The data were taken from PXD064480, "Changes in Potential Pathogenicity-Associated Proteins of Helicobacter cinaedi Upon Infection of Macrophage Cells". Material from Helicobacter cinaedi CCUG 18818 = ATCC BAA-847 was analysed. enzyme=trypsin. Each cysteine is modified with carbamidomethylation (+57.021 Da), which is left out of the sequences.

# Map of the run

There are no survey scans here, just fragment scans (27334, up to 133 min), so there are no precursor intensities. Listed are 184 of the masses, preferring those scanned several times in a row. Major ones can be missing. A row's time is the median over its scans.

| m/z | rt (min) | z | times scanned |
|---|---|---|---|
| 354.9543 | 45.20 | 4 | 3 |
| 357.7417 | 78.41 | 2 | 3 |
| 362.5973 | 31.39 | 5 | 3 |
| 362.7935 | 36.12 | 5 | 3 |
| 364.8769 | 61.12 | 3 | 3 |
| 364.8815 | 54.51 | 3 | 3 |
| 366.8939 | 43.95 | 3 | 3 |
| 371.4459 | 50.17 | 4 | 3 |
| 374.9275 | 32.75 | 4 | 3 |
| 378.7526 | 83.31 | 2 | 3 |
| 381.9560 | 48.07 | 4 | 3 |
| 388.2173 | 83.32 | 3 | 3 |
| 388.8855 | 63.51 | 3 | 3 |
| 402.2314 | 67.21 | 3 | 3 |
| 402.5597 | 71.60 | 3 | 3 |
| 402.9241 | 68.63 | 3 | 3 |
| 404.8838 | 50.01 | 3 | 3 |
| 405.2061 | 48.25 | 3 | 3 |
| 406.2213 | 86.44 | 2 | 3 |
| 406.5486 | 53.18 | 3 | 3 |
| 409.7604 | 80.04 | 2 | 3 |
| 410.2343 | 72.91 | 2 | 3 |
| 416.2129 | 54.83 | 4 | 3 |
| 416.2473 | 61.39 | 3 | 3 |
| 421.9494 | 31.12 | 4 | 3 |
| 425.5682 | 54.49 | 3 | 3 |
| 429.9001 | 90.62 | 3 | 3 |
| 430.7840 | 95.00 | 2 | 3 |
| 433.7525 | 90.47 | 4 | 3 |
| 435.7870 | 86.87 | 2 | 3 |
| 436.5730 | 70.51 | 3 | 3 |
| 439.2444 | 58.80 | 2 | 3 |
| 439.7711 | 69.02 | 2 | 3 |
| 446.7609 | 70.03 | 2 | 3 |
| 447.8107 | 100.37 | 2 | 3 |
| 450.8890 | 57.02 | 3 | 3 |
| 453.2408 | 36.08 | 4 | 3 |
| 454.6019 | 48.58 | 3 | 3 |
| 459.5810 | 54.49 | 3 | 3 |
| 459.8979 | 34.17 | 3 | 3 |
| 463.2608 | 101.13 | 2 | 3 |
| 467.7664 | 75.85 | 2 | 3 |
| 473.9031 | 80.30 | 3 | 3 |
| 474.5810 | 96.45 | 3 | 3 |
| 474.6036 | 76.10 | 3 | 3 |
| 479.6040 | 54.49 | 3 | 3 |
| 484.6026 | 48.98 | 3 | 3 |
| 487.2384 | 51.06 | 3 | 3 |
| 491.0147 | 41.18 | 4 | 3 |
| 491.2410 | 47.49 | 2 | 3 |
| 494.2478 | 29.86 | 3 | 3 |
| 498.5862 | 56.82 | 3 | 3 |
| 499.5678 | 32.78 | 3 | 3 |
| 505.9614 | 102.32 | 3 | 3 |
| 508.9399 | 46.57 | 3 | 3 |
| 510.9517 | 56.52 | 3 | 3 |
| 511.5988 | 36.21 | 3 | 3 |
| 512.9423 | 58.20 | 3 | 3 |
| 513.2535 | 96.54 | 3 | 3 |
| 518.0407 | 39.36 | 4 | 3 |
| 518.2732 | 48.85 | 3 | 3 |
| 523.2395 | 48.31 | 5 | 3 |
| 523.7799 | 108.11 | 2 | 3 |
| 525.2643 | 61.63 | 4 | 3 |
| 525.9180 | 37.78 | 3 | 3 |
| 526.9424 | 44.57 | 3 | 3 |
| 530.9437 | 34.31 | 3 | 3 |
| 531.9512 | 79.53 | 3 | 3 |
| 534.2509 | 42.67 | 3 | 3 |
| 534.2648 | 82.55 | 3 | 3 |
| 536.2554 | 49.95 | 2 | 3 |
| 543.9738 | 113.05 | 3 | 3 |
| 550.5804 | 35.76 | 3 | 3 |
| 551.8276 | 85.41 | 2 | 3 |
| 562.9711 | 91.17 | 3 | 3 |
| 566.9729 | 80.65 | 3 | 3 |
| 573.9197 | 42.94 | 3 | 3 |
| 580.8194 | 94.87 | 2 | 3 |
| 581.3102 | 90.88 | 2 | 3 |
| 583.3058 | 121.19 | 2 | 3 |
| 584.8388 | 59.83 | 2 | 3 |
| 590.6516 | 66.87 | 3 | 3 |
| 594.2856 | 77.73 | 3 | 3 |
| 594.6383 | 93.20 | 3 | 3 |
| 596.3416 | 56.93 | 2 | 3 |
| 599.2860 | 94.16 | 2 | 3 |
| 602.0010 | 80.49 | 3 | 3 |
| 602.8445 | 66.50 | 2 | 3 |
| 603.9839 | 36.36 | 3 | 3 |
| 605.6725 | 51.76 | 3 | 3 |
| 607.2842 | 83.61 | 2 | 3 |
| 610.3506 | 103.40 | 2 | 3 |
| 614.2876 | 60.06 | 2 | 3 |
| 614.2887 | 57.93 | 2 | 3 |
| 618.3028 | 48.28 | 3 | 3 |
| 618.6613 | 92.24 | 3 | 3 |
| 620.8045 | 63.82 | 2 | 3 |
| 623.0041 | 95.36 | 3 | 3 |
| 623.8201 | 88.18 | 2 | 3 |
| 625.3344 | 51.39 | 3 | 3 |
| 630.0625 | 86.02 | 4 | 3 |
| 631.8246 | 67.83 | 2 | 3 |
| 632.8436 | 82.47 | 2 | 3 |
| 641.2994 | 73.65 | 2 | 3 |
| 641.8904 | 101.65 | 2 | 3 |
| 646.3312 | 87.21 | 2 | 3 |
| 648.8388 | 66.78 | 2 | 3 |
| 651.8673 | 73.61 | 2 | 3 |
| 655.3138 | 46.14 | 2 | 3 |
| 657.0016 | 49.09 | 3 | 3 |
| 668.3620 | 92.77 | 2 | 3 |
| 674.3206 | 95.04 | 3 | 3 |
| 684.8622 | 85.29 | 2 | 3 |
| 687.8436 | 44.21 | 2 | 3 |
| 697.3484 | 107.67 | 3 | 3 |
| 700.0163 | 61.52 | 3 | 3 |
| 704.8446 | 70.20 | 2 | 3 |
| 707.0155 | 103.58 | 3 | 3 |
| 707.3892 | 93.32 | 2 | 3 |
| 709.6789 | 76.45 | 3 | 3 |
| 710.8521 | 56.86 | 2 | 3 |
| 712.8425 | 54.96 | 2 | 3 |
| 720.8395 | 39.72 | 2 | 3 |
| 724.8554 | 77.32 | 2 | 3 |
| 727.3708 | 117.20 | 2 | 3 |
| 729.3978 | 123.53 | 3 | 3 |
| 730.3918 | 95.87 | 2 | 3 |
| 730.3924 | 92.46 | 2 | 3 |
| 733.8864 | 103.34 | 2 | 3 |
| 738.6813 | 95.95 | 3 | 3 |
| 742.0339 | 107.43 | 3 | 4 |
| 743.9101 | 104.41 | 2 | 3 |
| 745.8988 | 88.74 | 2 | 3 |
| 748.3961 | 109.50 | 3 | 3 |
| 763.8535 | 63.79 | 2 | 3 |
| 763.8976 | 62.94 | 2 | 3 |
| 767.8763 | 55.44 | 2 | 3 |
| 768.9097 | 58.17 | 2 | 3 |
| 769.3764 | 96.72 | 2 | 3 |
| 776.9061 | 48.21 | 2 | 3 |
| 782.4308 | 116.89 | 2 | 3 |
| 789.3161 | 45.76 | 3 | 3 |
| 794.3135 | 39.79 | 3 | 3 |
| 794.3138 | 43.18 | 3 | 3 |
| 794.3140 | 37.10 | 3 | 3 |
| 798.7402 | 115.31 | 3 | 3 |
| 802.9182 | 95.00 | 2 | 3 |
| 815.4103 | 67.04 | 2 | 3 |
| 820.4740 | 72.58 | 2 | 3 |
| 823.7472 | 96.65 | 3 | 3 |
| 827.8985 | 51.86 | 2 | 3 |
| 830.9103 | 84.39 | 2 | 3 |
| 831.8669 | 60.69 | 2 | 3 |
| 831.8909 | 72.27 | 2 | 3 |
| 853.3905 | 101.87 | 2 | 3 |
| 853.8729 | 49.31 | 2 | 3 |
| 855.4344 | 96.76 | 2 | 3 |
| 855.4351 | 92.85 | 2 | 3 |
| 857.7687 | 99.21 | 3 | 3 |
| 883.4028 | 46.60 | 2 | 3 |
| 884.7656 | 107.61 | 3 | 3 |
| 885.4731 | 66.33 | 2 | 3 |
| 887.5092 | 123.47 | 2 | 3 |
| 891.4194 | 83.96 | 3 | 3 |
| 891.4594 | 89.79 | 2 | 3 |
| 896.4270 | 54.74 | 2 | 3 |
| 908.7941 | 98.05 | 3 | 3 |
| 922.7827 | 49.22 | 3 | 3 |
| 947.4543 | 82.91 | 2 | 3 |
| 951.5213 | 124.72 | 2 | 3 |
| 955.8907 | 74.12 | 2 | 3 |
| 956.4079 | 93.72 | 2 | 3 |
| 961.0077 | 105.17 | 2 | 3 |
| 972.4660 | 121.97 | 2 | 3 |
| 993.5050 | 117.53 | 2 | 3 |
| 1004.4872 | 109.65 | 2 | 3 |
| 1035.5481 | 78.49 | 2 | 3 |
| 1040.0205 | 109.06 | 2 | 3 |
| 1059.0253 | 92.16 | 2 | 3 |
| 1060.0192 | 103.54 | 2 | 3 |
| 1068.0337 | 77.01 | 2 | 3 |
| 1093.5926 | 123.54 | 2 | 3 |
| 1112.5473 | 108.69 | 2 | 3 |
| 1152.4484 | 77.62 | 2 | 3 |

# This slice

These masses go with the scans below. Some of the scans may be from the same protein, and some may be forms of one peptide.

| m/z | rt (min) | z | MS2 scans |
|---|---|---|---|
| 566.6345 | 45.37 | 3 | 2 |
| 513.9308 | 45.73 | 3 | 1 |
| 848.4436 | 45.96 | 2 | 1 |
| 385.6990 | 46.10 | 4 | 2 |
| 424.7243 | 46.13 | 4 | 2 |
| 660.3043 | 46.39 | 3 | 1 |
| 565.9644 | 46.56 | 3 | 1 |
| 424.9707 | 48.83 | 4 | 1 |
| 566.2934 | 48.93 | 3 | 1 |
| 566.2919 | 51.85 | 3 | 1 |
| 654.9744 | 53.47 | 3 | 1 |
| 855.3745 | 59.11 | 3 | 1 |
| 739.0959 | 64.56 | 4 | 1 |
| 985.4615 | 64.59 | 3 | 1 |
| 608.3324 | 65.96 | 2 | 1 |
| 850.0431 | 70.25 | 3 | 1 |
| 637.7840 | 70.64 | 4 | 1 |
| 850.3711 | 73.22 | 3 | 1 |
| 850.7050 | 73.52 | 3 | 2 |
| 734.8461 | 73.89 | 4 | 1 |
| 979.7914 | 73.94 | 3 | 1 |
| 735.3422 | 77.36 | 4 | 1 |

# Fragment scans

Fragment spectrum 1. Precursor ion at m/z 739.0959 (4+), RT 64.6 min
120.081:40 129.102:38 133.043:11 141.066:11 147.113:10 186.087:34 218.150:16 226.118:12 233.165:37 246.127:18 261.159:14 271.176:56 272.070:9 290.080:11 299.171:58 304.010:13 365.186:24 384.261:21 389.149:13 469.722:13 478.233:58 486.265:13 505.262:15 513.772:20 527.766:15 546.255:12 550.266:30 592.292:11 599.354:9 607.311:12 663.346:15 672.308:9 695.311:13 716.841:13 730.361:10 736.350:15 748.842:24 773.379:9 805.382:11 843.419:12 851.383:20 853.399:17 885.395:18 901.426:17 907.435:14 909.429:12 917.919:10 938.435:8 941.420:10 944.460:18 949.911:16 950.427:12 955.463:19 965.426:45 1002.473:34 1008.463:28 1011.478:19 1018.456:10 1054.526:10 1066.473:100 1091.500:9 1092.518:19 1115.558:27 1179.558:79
Fragment assignments:
120.081 → imm F
129.102 → y1-H2O
133.043 → imm C(cam)
147.113 → y1
218.150 → y2
233.165 → a2
261.159 → b2
299.171 → internal-LGQ
365.186 → y3
389.149 → internal-VEC
469.722 → b8-NH3(2+)
478.233 → b8(2+)
486.265 → y5-CH4SO
527.766 → b9(2+)
550.266 → y5
592.292 → b10(2+)
599.354 → y6-CH4SO
663.346 → y6
672.308 → b11(2+)
716.841 → y13-CH4SO(2+)
748.842 → y13(2+)
773.379 → y14-CH4SO(2+)
805.382 → y14(2+)
843.419 → y8-CH4SO
853.399 → y15-CH4SO(2+)
885.395 → y15(2+)
907.435 → y8
917.919 → y16-CH4SO(2+)
938.435 → b8-NH3
941.420 → y16-NH3(2+)
949.911 → y16(2+)
955.463 → b8
1008.463 → y9
1054.526 → b9
Sequences that fit:
- FLKHEANDVECIDMNKTDELGQM(+15.99)AK picked at isotope +1 (0.99)
From: Methyl-accepting chemotaxis protein (HCBAA847_1823, A0AAI8QHS2)

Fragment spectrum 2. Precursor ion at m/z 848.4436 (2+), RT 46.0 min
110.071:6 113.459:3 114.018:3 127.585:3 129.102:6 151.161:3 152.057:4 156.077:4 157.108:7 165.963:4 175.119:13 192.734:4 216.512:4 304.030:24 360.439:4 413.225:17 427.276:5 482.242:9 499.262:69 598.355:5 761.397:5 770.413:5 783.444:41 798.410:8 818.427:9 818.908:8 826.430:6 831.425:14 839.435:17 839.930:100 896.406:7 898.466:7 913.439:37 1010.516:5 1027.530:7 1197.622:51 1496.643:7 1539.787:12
Fragment assignments:
110.071 → imm H
157.108 → y1-H2O
175.119 → y1
413.225 → y3
482.242 → b4-NH3
499.262 → b4
770.413 → a7
783.444 → y6
798.410 → b7
839.435 → precursor-H2O(2+)
839.930 → precursor-NH3(2+)
896.406 → b8-NH3
898.466 → y7
913.439 → b8
1197.622 → y10
1539.787 → y13
Sequences that fit:
- RINDAVEDIKEHTR (0.99)
From: Methyl-accepting chemotaxis protein (HCBAA847_1823, A0AAI8QHS2)

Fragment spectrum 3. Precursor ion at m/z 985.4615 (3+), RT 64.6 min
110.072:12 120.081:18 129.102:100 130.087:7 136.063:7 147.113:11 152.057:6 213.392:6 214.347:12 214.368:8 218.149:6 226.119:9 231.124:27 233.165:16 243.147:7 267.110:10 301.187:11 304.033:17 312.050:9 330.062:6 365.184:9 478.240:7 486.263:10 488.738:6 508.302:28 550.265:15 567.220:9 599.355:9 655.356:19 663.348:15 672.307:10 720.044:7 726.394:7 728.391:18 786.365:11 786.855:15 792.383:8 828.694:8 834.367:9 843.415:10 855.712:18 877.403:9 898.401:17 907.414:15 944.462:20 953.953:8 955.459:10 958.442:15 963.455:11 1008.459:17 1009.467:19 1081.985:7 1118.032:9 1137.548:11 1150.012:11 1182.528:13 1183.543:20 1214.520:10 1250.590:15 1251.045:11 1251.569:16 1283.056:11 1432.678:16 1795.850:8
Fragment assignments:
110.072 → imm H
120.081 → imm F
129.102 → y1-H2O
130.087 → y1-NH3
147.113 → y1
218.149 → y2
233.165 → a2
243.147 → b2-H2O
301.187 → y3-CH4SO
365.184 → y3
478.240 → b8(2+)
486.263 → y5-CH4SO
508.302 → b4-H2O
550.265 → y5
655.356 → b5
663.348 → y6
672.307 → b11(2+)
726.394 → b6
728.391 → y7-CH4SO
786.365 → b13(2+)
792.383 → y7
843.415 → y8-CH4SO
907.414 → y8
944.462 → y9-CH4SO
955.459 → b8
963.455 → precursor-CH4SO(3+)
1008.459 → y9
1009.467 → y9 13C
1250.590 → y11
1432.678 → y13-CH4SO
Sequences that fit:
- FLKHEANDVECIDMNKTDELGQM(+15.99)AK picked at isotope +2 (0.90)
- FLKHEANDVECIDMN(+0.98)KTDELGQM(+15.99)AK picked at isotope +1 (0.10)
From: Methyl-accepting chemotaxis protein (HCBAA847_1823, A0AAI8QHS2)

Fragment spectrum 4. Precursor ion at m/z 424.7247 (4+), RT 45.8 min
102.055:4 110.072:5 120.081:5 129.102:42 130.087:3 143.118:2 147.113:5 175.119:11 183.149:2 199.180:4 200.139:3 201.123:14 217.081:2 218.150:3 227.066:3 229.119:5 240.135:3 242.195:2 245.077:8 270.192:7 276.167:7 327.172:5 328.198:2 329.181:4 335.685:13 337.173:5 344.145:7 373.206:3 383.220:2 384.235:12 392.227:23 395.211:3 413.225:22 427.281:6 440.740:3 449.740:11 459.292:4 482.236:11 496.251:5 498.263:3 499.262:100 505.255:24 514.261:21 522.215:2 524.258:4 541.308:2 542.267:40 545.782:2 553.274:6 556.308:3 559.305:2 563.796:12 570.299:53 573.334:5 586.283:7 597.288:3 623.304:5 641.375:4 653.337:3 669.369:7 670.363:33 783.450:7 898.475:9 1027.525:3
The same neutral mass as scan 2, at another charge and at about the same time. Recurring here: that scan's b4, y1, y3, y6 and y7.
Fragment assignments:
102.055 → imm E
110.072 → imm H
175.119 → y1
201.123 → internal-VE-CO
217.081 → internal-ED-CO
227.066 → internal-ED-H2O
229.119 → internal-VE
242.195 → a2
245.077 → internal-ED
270.192 → b2
276.167 → y2
327.172 → y5-NH3(2+)
335.685 → y5(2+)
344.145 → internal-VED
383.220 → y6-H2O(2+)
384.235 → b3
392.227 → y6(2+)
395.211 → y3-H2O
413.225 → y3
440.740 → y7-H2O(2+)
449.740 → y7(2+)
482.236 → b4-NH3
496.251 → internal-KEHT
499.262 → b4
505.255 → b9-NH3(2+)
514.261 → y8(2+)
524.258 → y4-H2O
542.267 → y4
553.274 → b5-NH3
563.796 → y9(2+)
570.299 → b5
641.375 → a6
653.337 → y5-NH3
669.369 → b6
670.363 → y5
783.450 → y6
898.475 → y7
1027.525 → y8
Sequences that fit:
- RINDAVEDIKEHTR (0.99)
From: Methyl-accepting chemotaxis protein (HCBAA847_1823, A0AAI8QHS2)

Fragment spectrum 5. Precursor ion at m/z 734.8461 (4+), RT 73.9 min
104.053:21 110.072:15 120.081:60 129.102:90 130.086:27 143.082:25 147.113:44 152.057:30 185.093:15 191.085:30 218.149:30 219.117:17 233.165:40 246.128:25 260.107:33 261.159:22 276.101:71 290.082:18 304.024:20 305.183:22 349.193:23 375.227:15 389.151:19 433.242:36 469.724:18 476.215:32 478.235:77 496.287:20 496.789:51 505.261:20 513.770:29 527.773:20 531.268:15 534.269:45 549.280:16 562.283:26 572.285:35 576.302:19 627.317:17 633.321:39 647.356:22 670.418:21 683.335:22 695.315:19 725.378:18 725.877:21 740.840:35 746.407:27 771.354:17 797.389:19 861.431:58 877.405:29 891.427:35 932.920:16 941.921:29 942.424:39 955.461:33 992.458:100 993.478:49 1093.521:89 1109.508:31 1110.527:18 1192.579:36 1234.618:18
Fragment assignments:
104.053 → imm M
110.072 → imm H
120.081 → imm F
129.102 → y1-H2O
130.086 → y1-NH3
147.113 → y1
218.149 → y2
233.165 → a2
261.159 → b2
349.193 → y3
389.151 → internal-VEC
469.724 → b8-NH3(2+)
478.235 → b8(2+)
527.773 → b9(2+)
534.269 → y5
647.356 → y6
683.335 → y12(2+)
740.840 → y13(2+)
797.389 → y14(2+)
877.405 → y15(2+)
891.427 → y8
932.920 → y16-H2O(2+)
941.921 → y16(2+)
942.424 → y16(2+) 13C
955.461 → b8
992.458 → y9
1234.618 → y11
Sequences that fit:
- FLKHEANDVECIDMNKTDELGQMAK (0.99)
From: Methyl-accepting chemotaxis protein (HCBAA847_1823, A0AAI8QHS2)

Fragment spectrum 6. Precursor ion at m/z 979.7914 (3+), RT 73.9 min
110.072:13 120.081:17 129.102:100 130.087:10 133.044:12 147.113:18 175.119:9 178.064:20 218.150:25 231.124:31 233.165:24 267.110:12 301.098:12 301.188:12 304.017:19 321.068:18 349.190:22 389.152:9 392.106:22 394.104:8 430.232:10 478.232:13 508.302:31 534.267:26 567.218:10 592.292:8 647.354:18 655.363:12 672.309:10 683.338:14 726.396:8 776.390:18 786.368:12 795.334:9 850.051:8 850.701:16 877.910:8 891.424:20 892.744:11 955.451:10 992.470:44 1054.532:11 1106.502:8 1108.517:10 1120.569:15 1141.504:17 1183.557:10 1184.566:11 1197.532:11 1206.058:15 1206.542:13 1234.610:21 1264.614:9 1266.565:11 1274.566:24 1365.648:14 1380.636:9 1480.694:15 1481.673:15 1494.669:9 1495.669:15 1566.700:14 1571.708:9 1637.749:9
Fragment assignments:
110.072 → imm H
120.081 → imm F
129.102 → y1-H2O
130.087 → y1-NH3
133.044 → imm C(cam)
147.113 → y1
218.150 → y2
233.165 → a2
267.110 → internal-HE
349.190 → y3
389.152 → internal-VEC
478.232 → b8(2+)
508.302 → b4-H2O
534.267 → y5
592.292 → b10(2+)
647.354 → y6
655.363 → b5
672.309 → b11(2+)
683.338 → y12(2+)
726.396 → b6
776.390 → y7
786.368 → b13(2+)
891.424 → y8
892.744 → y23(3+)
955.451 → b8
992.470 → y9
1054.532 → b9
1120.569 → y10
1141.504 → y20(2+)
1183.557 → b10
1184.566 → b10 13C
1197.532 → y21-NH3(2+)
1234.610 → y11
1274.566 → y22(2+)
1365.648 → y12
1480.694 → y13
1571.708 → b13
Sequences that fit:
- FLKHEANDVECIDMNKTDELGQMAK picked at isotope +1 (0.99)
From: Methyl-accepting chemotaxis protein (HCBAA847_1823, A0AAI8QHS2)

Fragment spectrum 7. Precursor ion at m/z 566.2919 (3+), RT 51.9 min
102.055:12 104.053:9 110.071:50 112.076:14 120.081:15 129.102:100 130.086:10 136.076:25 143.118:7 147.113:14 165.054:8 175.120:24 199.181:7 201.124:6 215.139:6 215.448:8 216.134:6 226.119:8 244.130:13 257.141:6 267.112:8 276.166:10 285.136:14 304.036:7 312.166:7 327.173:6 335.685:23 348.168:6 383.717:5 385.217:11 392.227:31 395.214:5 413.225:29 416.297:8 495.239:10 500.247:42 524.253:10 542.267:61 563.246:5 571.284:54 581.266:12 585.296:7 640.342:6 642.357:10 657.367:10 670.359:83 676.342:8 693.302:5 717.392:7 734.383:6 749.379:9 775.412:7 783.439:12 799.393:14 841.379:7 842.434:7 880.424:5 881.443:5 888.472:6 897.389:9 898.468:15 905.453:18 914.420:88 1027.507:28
Compared with scan 2, this peptide measures about 0.98 Da heavier. Recurring here: scan 2's y1, y3, y6 and y7. Shifted by that mass: scan 2's b4 to 500.247, b7 to 799.393, b8 to 914.420.
Fragment assignments:
102.055 → imm E
110.071 → imm H
175.120 → y1
276.166 → y2
327.173 → y5-NH3(2+)
335.685 → b6(2+)
383.717 → y6-NH3(2+)
385.217 → b3
392.227 → y6(2+)
395.214 → y3-H2O
413.225 → y3
500.247 → b4
524.253 → y4-H2O
542.267 → y4
571.284 → b5
642.357 → a6
670.359 → b6
783.439 → y6
799.393 → b7
881.443 → y7-NH3
897.389 → b8-NH3
898.468 → y7
914.420 → b8
1027.507 → b9
Sequences that fit:
- RIN(+0.98)DAVEDIKEHTR (0.90)
From: Methyl-accepting chemotaxis protein (HCBAA847_1823, A0AAI8QHS2)

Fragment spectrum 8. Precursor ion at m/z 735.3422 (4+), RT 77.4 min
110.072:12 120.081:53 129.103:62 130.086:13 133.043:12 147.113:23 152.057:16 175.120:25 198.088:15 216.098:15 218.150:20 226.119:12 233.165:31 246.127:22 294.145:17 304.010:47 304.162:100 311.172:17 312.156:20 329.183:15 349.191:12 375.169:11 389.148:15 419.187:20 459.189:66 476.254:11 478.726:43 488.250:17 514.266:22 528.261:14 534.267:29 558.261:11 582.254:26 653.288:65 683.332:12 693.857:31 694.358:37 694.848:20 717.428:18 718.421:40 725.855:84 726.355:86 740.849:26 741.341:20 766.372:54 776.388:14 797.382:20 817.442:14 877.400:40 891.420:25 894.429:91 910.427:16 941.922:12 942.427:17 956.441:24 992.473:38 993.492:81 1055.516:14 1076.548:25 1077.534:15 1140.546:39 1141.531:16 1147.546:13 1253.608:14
Fragment assignments:
110.072 → imm H
120.081 → imm F
129.103 → y1-H2O
130.086 → y1-NH3
133.043 → imm C(cam)
147.113 → y1
218.150 → y2
233.165 → a2
349.191 → y3
389.148 → internal-VEC
478.726 → b8(2+)
528.261 → b9(2+)
534.267 → y5
683.332 → y12(2+)
740.849 → y13(2+)
776.388 → y7
797.382 → y14(2+)
877.400 → y15(2+)
891.420 → y8
941.922 → y16(2+)
942.427 → y16(2+) 13C
956.441 → b8
992.473 → y9
1055.516 → b9
Sequences that fit:
- FLKHEAN(+0.98)DVECIDMNKTDELGQMAK picked at isotope +1 (0.90)
From: Methyl-accepting chemotaxis protein (HCBAA847_1823, A0AAI8QHS2)

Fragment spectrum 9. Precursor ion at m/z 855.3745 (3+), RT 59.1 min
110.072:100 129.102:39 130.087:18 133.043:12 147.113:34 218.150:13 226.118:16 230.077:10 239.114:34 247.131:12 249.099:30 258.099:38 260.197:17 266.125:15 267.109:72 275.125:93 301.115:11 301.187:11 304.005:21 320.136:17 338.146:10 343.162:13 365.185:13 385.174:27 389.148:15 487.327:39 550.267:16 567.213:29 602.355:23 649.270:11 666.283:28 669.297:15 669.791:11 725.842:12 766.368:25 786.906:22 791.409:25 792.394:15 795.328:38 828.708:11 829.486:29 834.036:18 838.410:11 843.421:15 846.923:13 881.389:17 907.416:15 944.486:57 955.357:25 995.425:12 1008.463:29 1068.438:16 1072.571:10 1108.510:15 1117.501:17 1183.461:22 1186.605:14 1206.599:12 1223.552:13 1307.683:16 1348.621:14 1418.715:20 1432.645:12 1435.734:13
Fragment assignments:
110.072 → imm H
129.102 → y1-H2O
130.087 → y1-NH3
133.043 → imm C(cam)
147.113 → y1
218.150 → y2
230.077 → internal-ND
239.114 → a2
249.099 → b2-H2O
267.109 → b2
301.115 → internal-AND
301.187 → y3-CH4SO
320.136 → b3-H2O
338.146 → b3
365.185 → y3
389.148 → internal-VEC
550.267 → y5
567.213 → b5
666.283 → b6
792.394 → y7
795.328 → b7
834.036 → precursor-CH4SO(3+)
843.421 → y8-CH4SO
907.416 → y8
955.357 → b8
1008.463 → y9
1068.438 → b9
1183.461 → b10
1186.605 → y11-CH4SO
Sequences that fit:
- HEANDVECIDMNKTDELGQM(+15.99)AK (0.99)
From: Methyl-accepting chemotaxis protein (HCBAA847_1823, A0AAI8QHS2)

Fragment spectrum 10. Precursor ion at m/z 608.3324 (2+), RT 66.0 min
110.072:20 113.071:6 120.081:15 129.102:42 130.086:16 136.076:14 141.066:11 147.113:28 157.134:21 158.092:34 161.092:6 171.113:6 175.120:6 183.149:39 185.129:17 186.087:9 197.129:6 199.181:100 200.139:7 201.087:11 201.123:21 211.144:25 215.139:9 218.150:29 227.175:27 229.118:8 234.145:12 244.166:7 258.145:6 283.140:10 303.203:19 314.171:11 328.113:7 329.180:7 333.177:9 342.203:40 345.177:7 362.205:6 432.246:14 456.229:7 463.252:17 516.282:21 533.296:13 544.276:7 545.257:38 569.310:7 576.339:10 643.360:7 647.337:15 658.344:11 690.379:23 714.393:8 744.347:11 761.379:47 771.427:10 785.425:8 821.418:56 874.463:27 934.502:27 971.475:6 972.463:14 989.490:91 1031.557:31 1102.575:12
Fragment assignments:
129.102 → y1-H2O
130.086 → y1-NH3
147.113 → y1
199.181 → a2
201.123 → internal-LD-CO
227.175 → b2
229.118 → internal-LD
258.145 → y5-H2O(2+)
303.203 → y3
342.203 → b3
432.246 → y4
533.296 → y5
647.337 → y6
744.347 → y7-NH3
761.379 → y7
874.463 → y8
971.475 → y9-H2O
972.463 → y9-NH3
989.490 → y9
1102.575 → y10
Sequences that fit:
- LLDINNTEGVK (0.99)
From: Methyl-accepting chemotaxis protein (HCBAA847_1823, A0AAI8QHS2)
Another precursor seems to contribute: NAPLMNLTQSK, charge 2, m/z 608.82; its peaks: b2 186.087, y2 234.145, b3 283.140, y3 362.205, y4 463.252, y5 576.339, y6 690.379, y7 821.418, y8 934.502, y9 1031.557

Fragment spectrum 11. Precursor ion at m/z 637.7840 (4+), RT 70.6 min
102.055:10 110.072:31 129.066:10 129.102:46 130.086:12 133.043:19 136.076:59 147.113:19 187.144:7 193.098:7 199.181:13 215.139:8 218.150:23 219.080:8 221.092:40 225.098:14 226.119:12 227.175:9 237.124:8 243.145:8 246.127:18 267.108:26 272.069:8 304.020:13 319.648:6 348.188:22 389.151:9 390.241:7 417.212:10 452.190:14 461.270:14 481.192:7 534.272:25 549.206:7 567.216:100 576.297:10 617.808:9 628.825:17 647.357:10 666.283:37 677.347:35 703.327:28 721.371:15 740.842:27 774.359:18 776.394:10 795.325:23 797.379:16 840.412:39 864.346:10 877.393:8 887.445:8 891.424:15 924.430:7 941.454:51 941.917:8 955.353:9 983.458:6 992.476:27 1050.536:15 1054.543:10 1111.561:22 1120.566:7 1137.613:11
Against scan 9, this peptide measures about 15.99 Da lighter. The peaks in common include scan 9's b2, b5, b6, b7, b8, y1 and y2. Shifted by that mass: scan 9's y5 to 534.272, y7 to 776.394, y8 to 891.424, y9 to 992.476.
Fragment assignments:
102.055 → imm E
110.072 → imm H
129.102 → y1-H2O
130.086 → y1-NH3
133.043 → imm C(cam)
147.113 → y1
218.150 → y2
267.108 → b2
389.151 → internal-VEC
452.190 → b4
534.272 → y5
549.206 → b5-H2O
567.216 → b5
617.808 → y11(2+)
647.357 → y6
666.283 → b6
740.842 → y13(2+)
776.394 → y7
795.325 → b7
797.379 → y14(2+)
877.393 → y15(2+)
891.424 → y8
941.917 → y16(2+)
955.353 → b8
992.476 → y9
1120.566 → y10
Sequences that fit:
- HEANDVECIDMNKTDELGQMAK (0.99)
From: Methyl-accepting chemotaxis protein (HCBAA847_1823, A0AAI8QHS2)
Another precursor seems to contribute: YGLTYTDISNK, charge 2, m/z 637.82; its peaks: b2 221.092, y3 348.188, y4 461.270, y5 576.297, y6 677.347, y7 840.412, y8 941.454, y9 1054.543, y10 1111.561

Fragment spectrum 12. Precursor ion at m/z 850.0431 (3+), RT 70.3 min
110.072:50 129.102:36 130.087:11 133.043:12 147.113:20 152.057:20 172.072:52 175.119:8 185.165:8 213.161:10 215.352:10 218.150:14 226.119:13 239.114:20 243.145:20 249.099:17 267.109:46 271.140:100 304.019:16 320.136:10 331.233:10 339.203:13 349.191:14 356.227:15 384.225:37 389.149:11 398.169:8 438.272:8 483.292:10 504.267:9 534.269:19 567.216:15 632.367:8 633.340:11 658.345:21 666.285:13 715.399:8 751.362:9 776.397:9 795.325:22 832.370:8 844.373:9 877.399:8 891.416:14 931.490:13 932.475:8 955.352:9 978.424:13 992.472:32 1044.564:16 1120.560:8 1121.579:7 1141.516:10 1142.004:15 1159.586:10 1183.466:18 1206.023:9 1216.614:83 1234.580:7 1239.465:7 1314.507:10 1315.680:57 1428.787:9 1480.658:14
Same neutral mass as scan 11, at another charge and at about the same time. The peaks in common include that scan's y1, y2, y5, y7, y8, y9, y10 and y15(2+).
Fragment assignments:
110.072 → imm H
129.102 → y1-H2O
130.087 → y1-NH3
133.043 → imm C(cam)
147.113 → y1
218.150 → y2
239.114 → a2
243.145 → internal-NK
249.099 → b2-H2O
267.109 → b2
320.136 → b3-H2O
349.191 → y3
389.149 → internal-VEC
398.169 → b7(2+)
534.269 → y5
567.216 → b5
666.285 → b6
776.397 → y7
795.325 → b7
844.373 → precursor-NH3(3+)
877.399 → y15(2+)
891.416 → y8
955.352 → b8
992.472 → y9
1120.560 → y10
1141.516 → y20(2+)
1183.466 → b10
1206.023 → y21(2+)
1314.507 → b11
Sequences that fit:
- HEANDVECIDMNKTDELGQMAK (0.99)
From: Methyl-accepting chemotaxis protein (HCBAA847_1823, A0AAI8QHS2)

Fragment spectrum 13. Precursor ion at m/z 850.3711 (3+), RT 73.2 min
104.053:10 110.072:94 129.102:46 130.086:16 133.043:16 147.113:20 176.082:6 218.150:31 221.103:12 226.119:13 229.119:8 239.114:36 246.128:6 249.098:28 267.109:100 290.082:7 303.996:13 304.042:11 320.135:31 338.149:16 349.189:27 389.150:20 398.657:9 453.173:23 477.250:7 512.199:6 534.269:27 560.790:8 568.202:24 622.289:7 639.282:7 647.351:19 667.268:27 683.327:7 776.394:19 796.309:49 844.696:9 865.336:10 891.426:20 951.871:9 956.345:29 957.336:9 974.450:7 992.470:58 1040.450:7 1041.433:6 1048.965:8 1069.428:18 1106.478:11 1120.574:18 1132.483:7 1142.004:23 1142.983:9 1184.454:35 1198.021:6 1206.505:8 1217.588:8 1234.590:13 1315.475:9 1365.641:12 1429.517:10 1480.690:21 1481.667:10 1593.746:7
Against scan 12, this peptide measures about 0.98 Da heavier. The peaks in common include scan 12's y1, y2, y3, y5, y7, y8, y9 and y10. Shifted by that mass, divided by the ion's charge: that scan's b5 to 568.202, b6 to 667.268, b7 to 796.309, b7(2+) to 398.657, b8 to 956.345.
Fragment assignments:
104.053 → imm M
110.072 → imm H
129.102 → y1-H2O
130.086 → y1-NH3
133.043 → imm C(cam)
147.113 → y1
218.150 → y2
229.119 → internal-VE
239.114 → a2
249.098 → b2-H2O
267.109 → b2
290.082 → internal-EC
320.135 → b3-H2O
338.149 → b3
349.189 → y3
389.150 → internal-VEC
398.657 → b7(2+)
453.173 → b4
477.250 → y4
534.269 → y5
560.790 → y10(2+)
568.202 → b5
647.351 → y6
667.268 → b6
683.327 → y12(2+)
776.394 → y7
796.309 → b7
844.696 → precursor-NH3(3+)
891.426 → y8
951.871 → b16(2+)
956.345 → b8
974.450 → y9-H2O
992.470 → y9
1040.450 → y18-NH3(2+)
1041.433 → a9
1048.965 → y18(2+)
1069.428 → b9
1106.478 → y19(2+)
1120.574 → y10
1142.004 → y20(2+)
1184.454 → b10
1198.021 → y21-NH3(2+)
1206.505 → y21(2+)
1217.588 → y11-NH3
1234.590 → y11
1315.475 → b11
1365.641 → y12
1429.517 → b12
1480.690 → y13
1593.746 → y14
Sequences that fit:
- HEAN(+0.98)DVECIDMNKTDELGQMAK (0.99)
From: Methyl-accepting chemotaxis protein (HCBAA847_1823, A0AAI8QHS2)

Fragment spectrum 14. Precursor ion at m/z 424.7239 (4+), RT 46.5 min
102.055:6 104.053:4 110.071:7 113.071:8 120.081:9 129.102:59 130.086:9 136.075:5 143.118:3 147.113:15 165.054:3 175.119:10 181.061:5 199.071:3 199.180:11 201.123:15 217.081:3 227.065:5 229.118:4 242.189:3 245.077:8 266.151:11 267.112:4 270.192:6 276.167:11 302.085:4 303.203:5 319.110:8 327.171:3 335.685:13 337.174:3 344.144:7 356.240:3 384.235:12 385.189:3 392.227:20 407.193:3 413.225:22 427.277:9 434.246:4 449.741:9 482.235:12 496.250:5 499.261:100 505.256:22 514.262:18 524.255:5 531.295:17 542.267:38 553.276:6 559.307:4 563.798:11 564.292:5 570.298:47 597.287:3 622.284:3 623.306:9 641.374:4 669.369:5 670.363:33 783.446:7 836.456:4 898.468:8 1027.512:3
Same precursor as scan 4. The peaks in common include scan 4's y5(2+), y6, y6(2+), y7, y7(2+), y8, y8(2+) and y9(2+).
Fragment assignments:
102.055 → imm E
110.071 → imm H
175.119 → y1
201.123 → internal-VE-CO
217.081 → internal-ED-CO
227.065 → internal-ED-H2O
229.118 → internal-VE
245.077 → internal-ED
270.192 → b2
276.167 → y2
327.171 → y5-NH3(2+)
335.685 → y5(2+)
344.144 → internal-VED
356.240 → a3
384.235 → b3
392.227 → y6(2+)
413.225 → y3
449.741 → y7(2+)
482.235 → b4-NH3
496.250 → internal-KEHT
499.261 → b4
514.262 → y8(2+)
524.255 → y4-H2O
542.267 → y4
553.276 → b5-NH3
563.798 → y9(2+)
570.298 → b5
641.374 → a6
669.369 → b6
670.363 → y5
783.446 → y6
898.468 → y7
1027.512 → y8
Sequences that fit:
- RINDAVEDIKEHTR (0.99)
From: Methyl-accepting chemotaxis protein (HCBAA847_1823, A0AAI8QHS2)

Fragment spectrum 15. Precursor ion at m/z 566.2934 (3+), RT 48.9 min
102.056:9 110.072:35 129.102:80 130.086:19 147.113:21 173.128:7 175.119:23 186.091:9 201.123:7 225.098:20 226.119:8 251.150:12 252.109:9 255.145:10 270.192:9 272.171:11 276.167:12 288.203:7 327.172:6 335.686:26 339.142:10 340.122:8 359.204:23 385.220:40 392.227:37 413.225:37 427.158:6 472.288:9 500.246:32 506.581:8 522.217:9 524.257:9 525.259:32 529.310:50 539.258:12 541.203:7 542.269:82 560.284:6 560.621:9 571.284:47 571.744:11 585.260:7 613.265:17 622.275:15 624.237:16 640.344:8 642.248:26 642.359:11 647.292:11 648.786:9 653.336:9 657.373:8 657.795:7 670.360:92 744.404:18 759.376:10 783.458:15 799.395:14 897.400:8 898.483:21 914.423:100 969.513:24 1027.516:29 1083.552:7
Same precursor as scan 7, but 3 min earlier. The peaks in common include scan 7's b8, b9, y1, y2, y3, y4, y6(2+) and y7.
Fragment assignments:
102.056 → imm E
110.072 → imm H
175.119 → y1
270.192 → b2
276.167 → y2
385.220 → b3
392.227 → y6(2+)
413.225 → y3
500.246 → b4
524.257 → y4-H2O
542.269 → y4
560.284 → precursor-H2O(3+)
560.621 → precursor-NH3(3+)
571.284 → b5
799.395 → b7
897.400 → b8-NH3
898.483 → y7
914.423 → b8
1027.516 → b9
Sequences that fit:
- RIN(+0.98)DAVEDIKEHTR (0.99)
From: Methyl-accepting chemotaxis protein (HCBAA847_1823, A0AAI8QHS2)

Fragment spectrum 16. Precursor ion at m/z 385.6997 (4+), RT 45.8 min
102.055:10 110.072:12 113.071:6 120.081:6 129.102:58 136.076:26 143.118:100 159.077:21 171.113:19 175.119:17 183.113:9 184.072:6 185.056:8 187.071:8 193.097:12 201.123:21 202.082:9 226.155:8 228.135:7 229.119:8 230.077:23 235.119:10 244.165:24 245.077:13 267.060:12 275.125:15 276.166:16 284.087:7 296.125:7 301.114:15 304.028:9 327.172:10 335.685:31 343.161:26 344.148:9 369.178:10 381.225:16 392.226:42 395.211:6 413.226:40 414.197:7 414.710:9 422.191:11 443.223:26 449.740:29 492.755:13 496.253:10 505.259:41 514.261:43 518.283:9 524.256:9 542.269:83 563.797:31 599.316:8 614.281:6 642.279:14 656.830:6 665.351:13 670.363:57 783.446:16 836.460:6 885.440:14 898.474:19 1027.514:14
Relative to scan 14, the neutral mass is about 156.10 Da lighter. Recurring here: scan 14's y5(2+), y6, y6(2+), y7, y7(2+), y8, y8(2+) and y9(2+). Shifted by that mass: scan 14's b3 to 228.135 (b2 here), b4 to 343.161 (b3 here), b5 to 414.197 (b4 here).
Fragment assignments:
102.055 → imm E
110.072 → imm H
143.118 → internal-AV-CO
159.077 → internal-DA-CO
171.113 → internal-AV
175.119 → y1
187.071 → internal-DA
201.123 → internal-VE-CO
202.082 → internal-ND-CO
228.135 → b2
229.119 → internal-VE
230.077 → internal-ND
245.077 → internal-ED
276.166 → y2
301.114 → internal-NDA
327.172 → y5-NH3(2+)
335.685 → y5(2+)
343.161 → b3
344.148 → internal-VED
392.226 → y6(2+)
395.211 → y3-H2O
413.226 → y3
414.197 → b4
449.740 → y7(2+)
496.253 → internal-KEHT
505.259 → y8-H2O(2+)
514.261 → y8(2+)
524.256 → y4-H2O
542.269 → y4
563.797 → y9(2+)
599.316 → y10(2+)
656.830 → y11(2+)
670.363 → y5
783.446 → y6
898.474 → y7
1027.514 → y8
Sequences that fit:
- INDAVEDIKEHTR (0.99)
From: Methyl-accepting chemotaxis protein (HCBAA847_1823, A0AAI8QHS2)

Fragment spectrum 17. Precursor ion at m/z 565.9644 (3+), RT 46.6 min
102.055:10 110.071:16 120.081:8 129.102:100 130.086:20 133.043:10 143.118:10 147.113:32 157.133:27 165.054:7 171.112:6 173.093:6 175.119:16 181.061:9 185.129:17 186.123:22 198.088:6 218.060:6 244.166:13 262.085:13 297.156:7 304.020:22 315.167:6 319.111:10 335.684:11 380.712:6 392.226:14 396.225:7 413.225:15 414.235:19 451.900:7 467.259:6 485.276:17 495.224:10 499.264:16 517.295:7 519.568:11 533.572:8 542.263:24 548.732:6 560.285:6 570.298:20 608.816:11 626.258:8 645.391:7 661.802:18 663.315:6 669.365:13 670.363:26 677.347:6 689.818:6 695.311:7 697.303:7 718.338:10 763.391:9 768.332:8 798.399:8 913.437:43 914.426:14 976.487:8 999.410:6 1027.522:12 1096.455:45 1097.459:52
The same neutral mass as scan 2, at another charge. The peaks in common include that scan's b4, b7, b8, y1 and y3.
Fragment assignments:
102.055 → imm E
110.071 → imm H
175.119 → y1
335.684 → y5(2+)
392.226 → y6(2+)
413.225 → y3
499.264 → b4
542.263 → y4
560.285 → precursor-NH3(3+)
570.298 → b5
669.365 → b6
670.363 → y5
798.399 → b7
913.437 → b8
1027.522 → y8
Sequences that fit:
- RINDAVEDIKEHTR (0.99)
From: Methyl-accepting chemotaxis protein (HCBAA847_1823, A0AAI8QHS2)
Another precursor seems to contribute: IAEGKVPACAAMCSTK, charge 3, m/z 565.27; its peaks: y1 147.113, b2 185.129, y4 495.224, y6 697.303, y7 768.332, y9 999.410, y10 1096.455

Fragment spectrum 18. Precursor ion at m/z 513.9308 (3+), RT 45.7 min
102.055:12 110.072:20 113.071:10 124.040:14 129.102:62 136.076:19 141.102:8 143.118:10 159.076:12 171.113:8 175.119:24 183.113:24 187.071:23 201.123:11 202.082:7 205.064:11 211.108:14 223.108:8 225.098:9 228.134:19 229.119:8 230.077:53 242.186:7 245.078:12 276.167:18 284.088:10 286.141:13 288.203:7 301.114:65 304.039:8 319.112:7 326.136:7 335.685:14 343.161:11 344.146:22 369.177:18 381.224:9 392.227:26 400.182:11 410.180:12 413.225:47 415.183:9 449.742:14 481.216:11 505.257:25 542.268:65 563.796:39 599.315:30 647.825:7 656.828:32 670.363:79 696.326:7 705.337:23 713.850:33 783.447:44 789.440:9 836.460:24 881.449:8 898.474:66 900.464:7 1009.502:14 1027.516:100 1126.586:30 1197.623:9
Same neutral mass as scan 16, in a different charge state and at about the same time. The peaks in common include that scan's y6, y6(2+), y7, y7(2+), y8, y9(2+), y10(2+) and y11(2+).
Fragment assignments:
102.055 → imm E
110.072 → imm H
143.118 → internal-AV-CO
159.076 → internal-DA-CO
171.113 → internal-AV
175.119 → y1
187.071 → internal-DA
201.123 → internal-VE-CO
202.082 → internal-ND-CO
211.108 → b2-NH3
228.134 → b2
229.119 → internal-VE
230.077 → internal-ND
242.186 → internal-IK
245.078 → internal-ED
276.167 → y2
286.141 → internal-DAV
301.114 → internal-NDA
326.136 → b3-NH3
335.685 → y5(2+)
343.161 → b3
344.146 → internal-VED
392.227 → y6(2+)
400.182 → internal-NDAV
413.225 → y3
415.183 → internal-DAVE
449.742 → y7(2+)
505.257 → y8-H2O(2+)
542.268 → y4
563.796 → y9(2+)
599.315 → y10(2+)
647.825 → y11-H2O(2+)
656.828 → y11(2+)
670.363 → y5
705.337 → y12-NH3(2+)
713.850 → y12(2+)
783.447 → y6
881.449 → y7-NH3
898.474 → y7
1009.502 → y8-H2O
1027.516 → y8
1126.586 → y9
1197.623 → y10
Sequences that fit:
- INDAVEDIKEHTR (0.99)
From: Methyl-accepting chemotaxis protein (HCBAA847_1823, A0AAI8QHS2)

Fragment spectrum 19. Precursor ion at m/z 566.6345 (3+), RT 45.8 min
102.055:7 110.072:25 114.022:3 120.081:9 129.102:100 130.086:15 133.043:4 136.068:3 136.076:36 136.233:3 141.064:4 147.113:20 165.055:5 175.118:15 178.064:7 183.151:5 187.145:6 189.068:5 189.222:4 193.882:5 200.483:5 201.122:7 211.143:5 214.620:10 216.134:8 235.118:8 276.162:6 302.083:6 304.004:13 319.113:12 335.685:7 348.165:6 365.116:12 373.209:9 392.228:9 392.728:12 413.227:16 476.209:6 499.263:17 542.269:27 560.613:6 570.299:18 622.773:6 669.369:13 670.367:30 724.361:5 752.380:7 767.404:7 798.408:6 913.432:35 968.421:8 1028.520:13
Fragment assignments:
102.055 → imm E
110.072 → imm H
175.118 → y1
276.162 → y2
335.685 → y5(2+)
392.228 → y6(2+)
392.728 → y6(2+) 13C
413.227 → y3
499.263 → b4
542.269 → y4
570.299 → b5
669.369 → b6
670.367 → y5
752.380 → b13-H2O(2+)
798.408 → b7
913.432 → b8
Sequences that fit:
- RINDAVEDIKEHTR picked at isotope +2 (0.99)
From: Methyl-accepting chemotaxis protein (HCBAA847_1823, A0AAI8QHS2)

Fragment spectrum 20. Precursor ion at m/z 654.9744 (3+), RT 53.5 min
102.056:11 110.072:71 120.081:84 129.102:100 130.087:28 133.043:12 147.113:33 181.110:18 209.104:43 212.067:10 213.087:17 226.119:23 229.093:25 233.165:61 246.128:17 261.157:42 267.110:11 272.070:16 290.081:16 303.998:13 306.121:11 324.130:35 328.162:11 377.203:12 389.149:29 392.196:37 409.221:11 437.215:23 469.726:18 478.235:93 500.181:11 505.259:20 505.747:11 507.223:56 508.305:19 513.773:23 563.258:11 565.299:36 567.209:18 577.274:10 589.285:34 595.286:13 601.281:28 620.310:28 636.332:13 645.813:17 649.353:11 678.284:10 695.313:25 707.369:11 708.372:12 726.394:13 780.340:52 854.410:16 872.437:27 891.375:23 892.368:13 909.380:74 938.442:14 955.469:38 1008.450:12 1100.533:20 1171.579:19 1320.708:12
Against scan 5, the neutral mass is about 973.45 Da lighter. Recurring here: scan 5's b2, b8, b8(2+) and y1.
Fragment assignments:
102.056 → imm E
110.072 → imm H
120.081 → imm F
129.102 → y1-H2O
130.087 → y1-NH3
133.043 → imm C(cam)
147.113 → y1
233.165 → a2
261.157 → b2
267.110 → internal-HE
272.070 → internal-EC-H2O
290.081 → internal-EC
389.149 → internal-VEC
392.196 → y3
469.726 → b8-NH3(2+)
478.235 → b8(2+)
507.223 → y4
508.305 → b4-H2O
620.310 → y5
726.394 → b6
780.340 → y6
891.375 → y7-H2O
909.380 → y7
938.442 → b8-NH3
955.469 → b8
1008.450 → y8
Sequences that fit:
- FLKHEANDVECIDMNK (0.99)
From: Methyl-accepting chemotaxis protein (HCBAA847_1823, A0AAI8QHS2)

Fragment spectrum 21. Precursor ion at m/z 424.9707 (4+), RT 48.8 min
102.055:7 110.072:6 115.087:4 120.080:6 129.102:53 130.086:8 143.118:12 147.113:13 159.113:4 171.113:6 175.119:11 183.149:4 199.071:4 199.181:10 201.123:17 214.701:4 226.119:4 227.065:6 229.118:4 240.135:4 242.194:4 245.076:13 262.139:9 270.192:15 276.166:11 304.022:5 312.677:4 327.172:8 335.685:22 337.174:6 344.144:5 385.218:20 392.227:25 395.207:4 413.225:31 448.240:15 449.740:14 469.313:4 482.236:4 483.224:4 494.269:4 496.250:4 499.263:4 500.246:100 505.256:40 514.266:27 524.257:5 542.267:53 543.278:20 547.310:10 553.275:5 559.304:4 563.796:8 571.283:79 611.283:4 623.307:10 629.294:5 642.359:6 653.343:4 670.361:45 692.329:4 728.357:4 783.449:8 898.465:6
The same neutral mass as scan 7, at another charge, but 3 min earlier. The peaks in common include that scan's b5, y1, y2, y3, y4, y6, y6(2+) and y7.
Fragment assignments:
102.055 → imm E
110.072 → imm H
143.118 → internal-AV-CO
171.113 → internal-AV
175.119 → y1
201.123 → internal-IN(+0.98)-CO
227.065 → internal-ED-H2O
229.118 → internal-IN(+0.98)
242.194 → a2
245.076 → internal-ED
270.192 → b2
276.166 → y2
344.144 → internal-IN(+0.98)D
385.218 → b3
392.227 → y6(2+)
395.207 → internal-KEH
413.225 → y3
449.740 → y7(2+)
482.236 → b4-H2O
483.224 → b4-NH3
496.250 → internal-KEHT
500.246 → b4
505.256 → b9-H2O(2+)
524.257 → y4-H2O
542.267 → y4
553.275 → b5-H2O
563.796 → y9(2+)
571.283 → b5
783.449 → y6
898.465 → y7
Sequences that fit:
- RIN(+0.98)DAVEDIKEHTR (0.99)
From: Methyl-accepting chemotaxis protein (HCBAA847_1823, A0AAI8QHS2)

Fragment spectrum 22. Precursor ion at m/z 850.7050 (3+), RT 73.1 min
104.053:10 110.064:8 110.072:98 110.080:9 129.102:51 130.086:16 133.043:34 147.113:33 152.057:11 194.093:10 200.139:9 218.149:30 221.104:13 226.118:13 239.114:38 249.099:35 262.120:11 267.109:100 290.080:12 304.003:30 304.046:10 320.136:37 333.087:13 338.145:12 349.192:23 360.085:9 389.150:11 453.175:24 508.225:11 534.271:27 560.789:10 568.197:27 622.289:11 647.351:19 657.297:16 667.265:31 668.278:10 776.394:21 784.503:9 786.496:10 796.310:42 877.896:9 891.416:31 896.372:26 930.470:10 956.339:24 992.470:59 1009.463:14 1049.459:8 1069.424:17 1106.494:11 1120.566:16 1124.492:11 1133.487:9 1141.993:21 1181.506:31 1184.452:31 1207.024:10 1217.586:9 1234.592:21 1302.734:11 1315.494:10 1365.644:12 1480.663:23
Fragment assignments:
104.053 → imm M
110.072 → imm H
129.102 → y1-H2O
130.086 → y1-NH3
133.043 → imm C(cam)
147.113 → y1
200.139 → y2-H2O
218.149 → y2
239.114 → a2
249.099 → b2-H2O
267.109 → b2
290.080 → internal-EC
320.136 → b3-H2O
338.145 → b3
349.192 → y3
389.150 → internal-VEC
453.175 → b4
534.271 → y5
560.789 → y10(2+)
568.197 → b5
647.351 → y6
667.265 → b6
776.394 → y7
796.310 → b7
891.416 → y8
956.339 → b8
992.470 → y9
1069.424 → b9
1106.494 → y19(2+)
1120.566 → y10
1133.487 → y20-NH3(2+)
1141.993 → y20(2+)
1184.452 → b10
1217.586 → y11-NH3
1234.592 → y11
1315.494 → b11
1365.644 → y12
1480.663 → y13
Sequences that fit:
- HEAN(+0.98)DVECIDMNKTDELGQMAK picked at isotope +1 (0.90)
From: Methyl-accepting chemotaxis protein (HCBAA847_1823, A0AAI8QHS2)

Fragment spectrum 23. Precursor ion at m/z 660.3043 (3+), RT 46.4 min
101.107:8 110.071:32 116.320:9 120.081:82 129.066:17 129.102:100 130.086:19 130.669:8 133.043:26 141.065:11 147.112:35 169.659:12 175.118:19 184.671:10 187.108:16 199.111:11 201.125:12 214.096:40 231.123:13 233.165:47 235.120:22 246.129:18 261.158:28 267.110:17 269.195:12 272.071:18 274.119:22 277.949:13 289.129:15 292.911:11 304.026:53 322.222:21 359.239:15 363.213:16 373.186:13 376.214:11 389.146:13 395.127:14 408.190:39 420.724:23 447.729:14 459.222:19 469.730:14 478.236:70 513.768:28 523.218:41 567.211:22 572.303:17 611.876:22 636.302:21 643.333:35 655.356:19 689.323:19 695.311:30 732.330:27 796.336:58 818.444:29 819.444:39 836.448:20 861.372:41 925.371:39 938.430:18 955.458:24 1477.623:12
Relative to scan 20, the neutral mass is about 15.99 Da heavier. Recurring here: that scan's b2, b8, b8(2+) and y1. Shifted by that mass: scan 20's y3 to 408.190, y4 to 523.218, y5 to 636.302, y6 to 796.336, y7 to 925.371.
Fragment assignments:
101.107 → imm K
110.071 → imm H
120.081 → imm F
129.102 → y1-H2O
130.086 → y1-NH3
133.043 → imm C(cam)
147.112 → y1
233.165 → a2
261.158 → b2
389.146 → internal-VEC
408.190 → y3
420.724 → b7(2+)
459.222 → y4-CH4SO
469.730 → b8-NH3(2+)
478.236 → b8(2+)
523.218 → y4
572.303 → y5-CH4SO
636.302 → y5
655.356 → b5
732.330 → y6-CH4SO
796.336 → y6
861.372 → y7-CH4SO
925.371 → y7
938.430 → b8-NH3
955.458 → b8
Sequences that fit:
- FLKHEANDVECIDM(+15.99)NK (0.99)
From: Methyl-accepting chemotaxis protein (HCBAA847_1823, A0AAI8QHS2)

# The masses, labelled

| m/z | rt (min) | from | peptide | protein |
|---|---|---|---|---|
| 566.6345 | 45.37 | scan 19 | RINDAVEDIKEHTR picked at isotope +2 | Methyl-accepting chemotaxis protein (A0AAI8QHS2) |
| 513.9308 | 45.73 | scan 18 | INDAVEDIKEHTR | Methyl-accepting chemotaxis protein (A0AAI8QHS2) |
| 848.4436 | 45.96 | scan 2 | RINDAVEDIKEHTR | Methyl-accepting chemotaxis protein (A0AAI8QHS2) |
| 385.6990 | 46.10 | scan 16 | INDAVEDIKEHTR | Methyl-accepting chemotaxis protein (A0AAI8QHS2) |
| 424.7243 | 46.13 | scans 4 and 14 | RINDAVEDIKEHTR | Methyl-accepting chemotaxis protein (A0AAI8QHS2) |
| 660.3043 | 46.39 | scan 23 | FLKHEANDVECIDM(+15.99)NK | Methyl-accepting chemotaxis protein (A0AAI8QHS2) |
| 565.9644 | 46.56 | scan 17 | RINDAVEDIKEHTR | Methyl-accepting chemotaxis protein (A0AAI8QHS2) |
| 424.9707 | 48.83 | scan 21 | RIN(+0.98)DAVEDIKEHTR | Methyl-accepting chemotaxis protein (A0AAI8QHS2) |
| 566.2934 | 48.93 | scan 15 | RIN(+0.98)DAVEDIKEHTR | Methyl-accepting chemotaxis protein (A0AAI8QHS2) |
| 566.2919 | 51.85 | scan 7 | RIN(+0.98)DAVEDIKEHTR | Methyl-accepting chemotaxis protein (A0AAI8QHS2) |
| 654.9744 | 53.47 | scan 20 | FLKHEANDVECIDMNK | Methyl-accepting chemotaxis protein (A0AAI8QHS2) |
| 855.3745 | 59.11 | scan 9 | HEANDVECIDMNKTDELGQM(+15.99)AK | Methyl-accepting chemotaxis protein (A0AAI8QHS2) |
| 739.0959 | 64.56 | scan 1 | FLKHEANDVECIDMNKTDELGQM(+15.99)AK picked at isotope +1 | Methyl-accepting chemotaxis protein (A0AAI8QHS2) |
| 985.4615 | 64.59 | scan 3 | FLKHEANDVECIDMNKTDELGQM(+15.99)AK picked at isotope +2 | Methyl-accepting chemotaxis protein (A0AAI8QHS2) |
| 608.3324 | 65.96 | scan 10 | LLDINNTEGVK | Methyl-accepting chemotaxis protein (A0AAI8QHS2) |
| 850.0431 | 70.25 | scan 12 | HEANDVECIDMNKTDELGQMAK | Methyl-accepting chemotaxis protein (A0AAI8QHS2) |
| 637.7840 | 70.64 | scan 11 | HEANDVECIDMNKTDELGQMAK | Methyl-accepting chemotaxis protein (A0AAI8QHS2) |
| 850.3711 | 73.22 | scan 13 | HEAN(+0.98)DVECIDMNKTDELGQMAK | Methyl-accepting chemotaxis protein (A0AAI8QHS2) |
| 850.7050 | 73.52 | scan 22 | HEAN(+0.98)DVECIDMNKTDELGQMAK picked at isotope +1 | Methyl-accepting chemotaxis protein (A0AAI8QHS2) |
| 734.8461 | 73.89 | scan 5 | FLKHEANDVECIDMNKTDELGQMAK | Methyl-accepting chemotaxis protein (A0AAI8QHS2) |
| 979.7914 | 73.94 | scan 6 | FLKHEANDVECIDMNKTDELGQMAK picked at isotope +1 | Methyl-accepting chemotaxis protein (A0AAI8QHS2) |
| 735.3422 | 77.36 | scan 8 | FLKHEAN(+0.98)DVECIDMNKTDELGQMAK picked at isotope +1 | Methyl-accepting chemotaxis protein (A0AAI8QHS2) |

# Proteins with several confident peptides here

- Scans 1, 2, 3, 4, 5, 6, 7, 8, 9, 10, 11, 12, 13, 14, 15, 16, 17, 18, 19, 20, 21, 22 and 23: 6 peptides of Methyl-accepting chemotaxis protein (HCBAA847_1823, A0AAI8QHS2). These scans cover residues 257-267 and 370-408 of its 699 residues.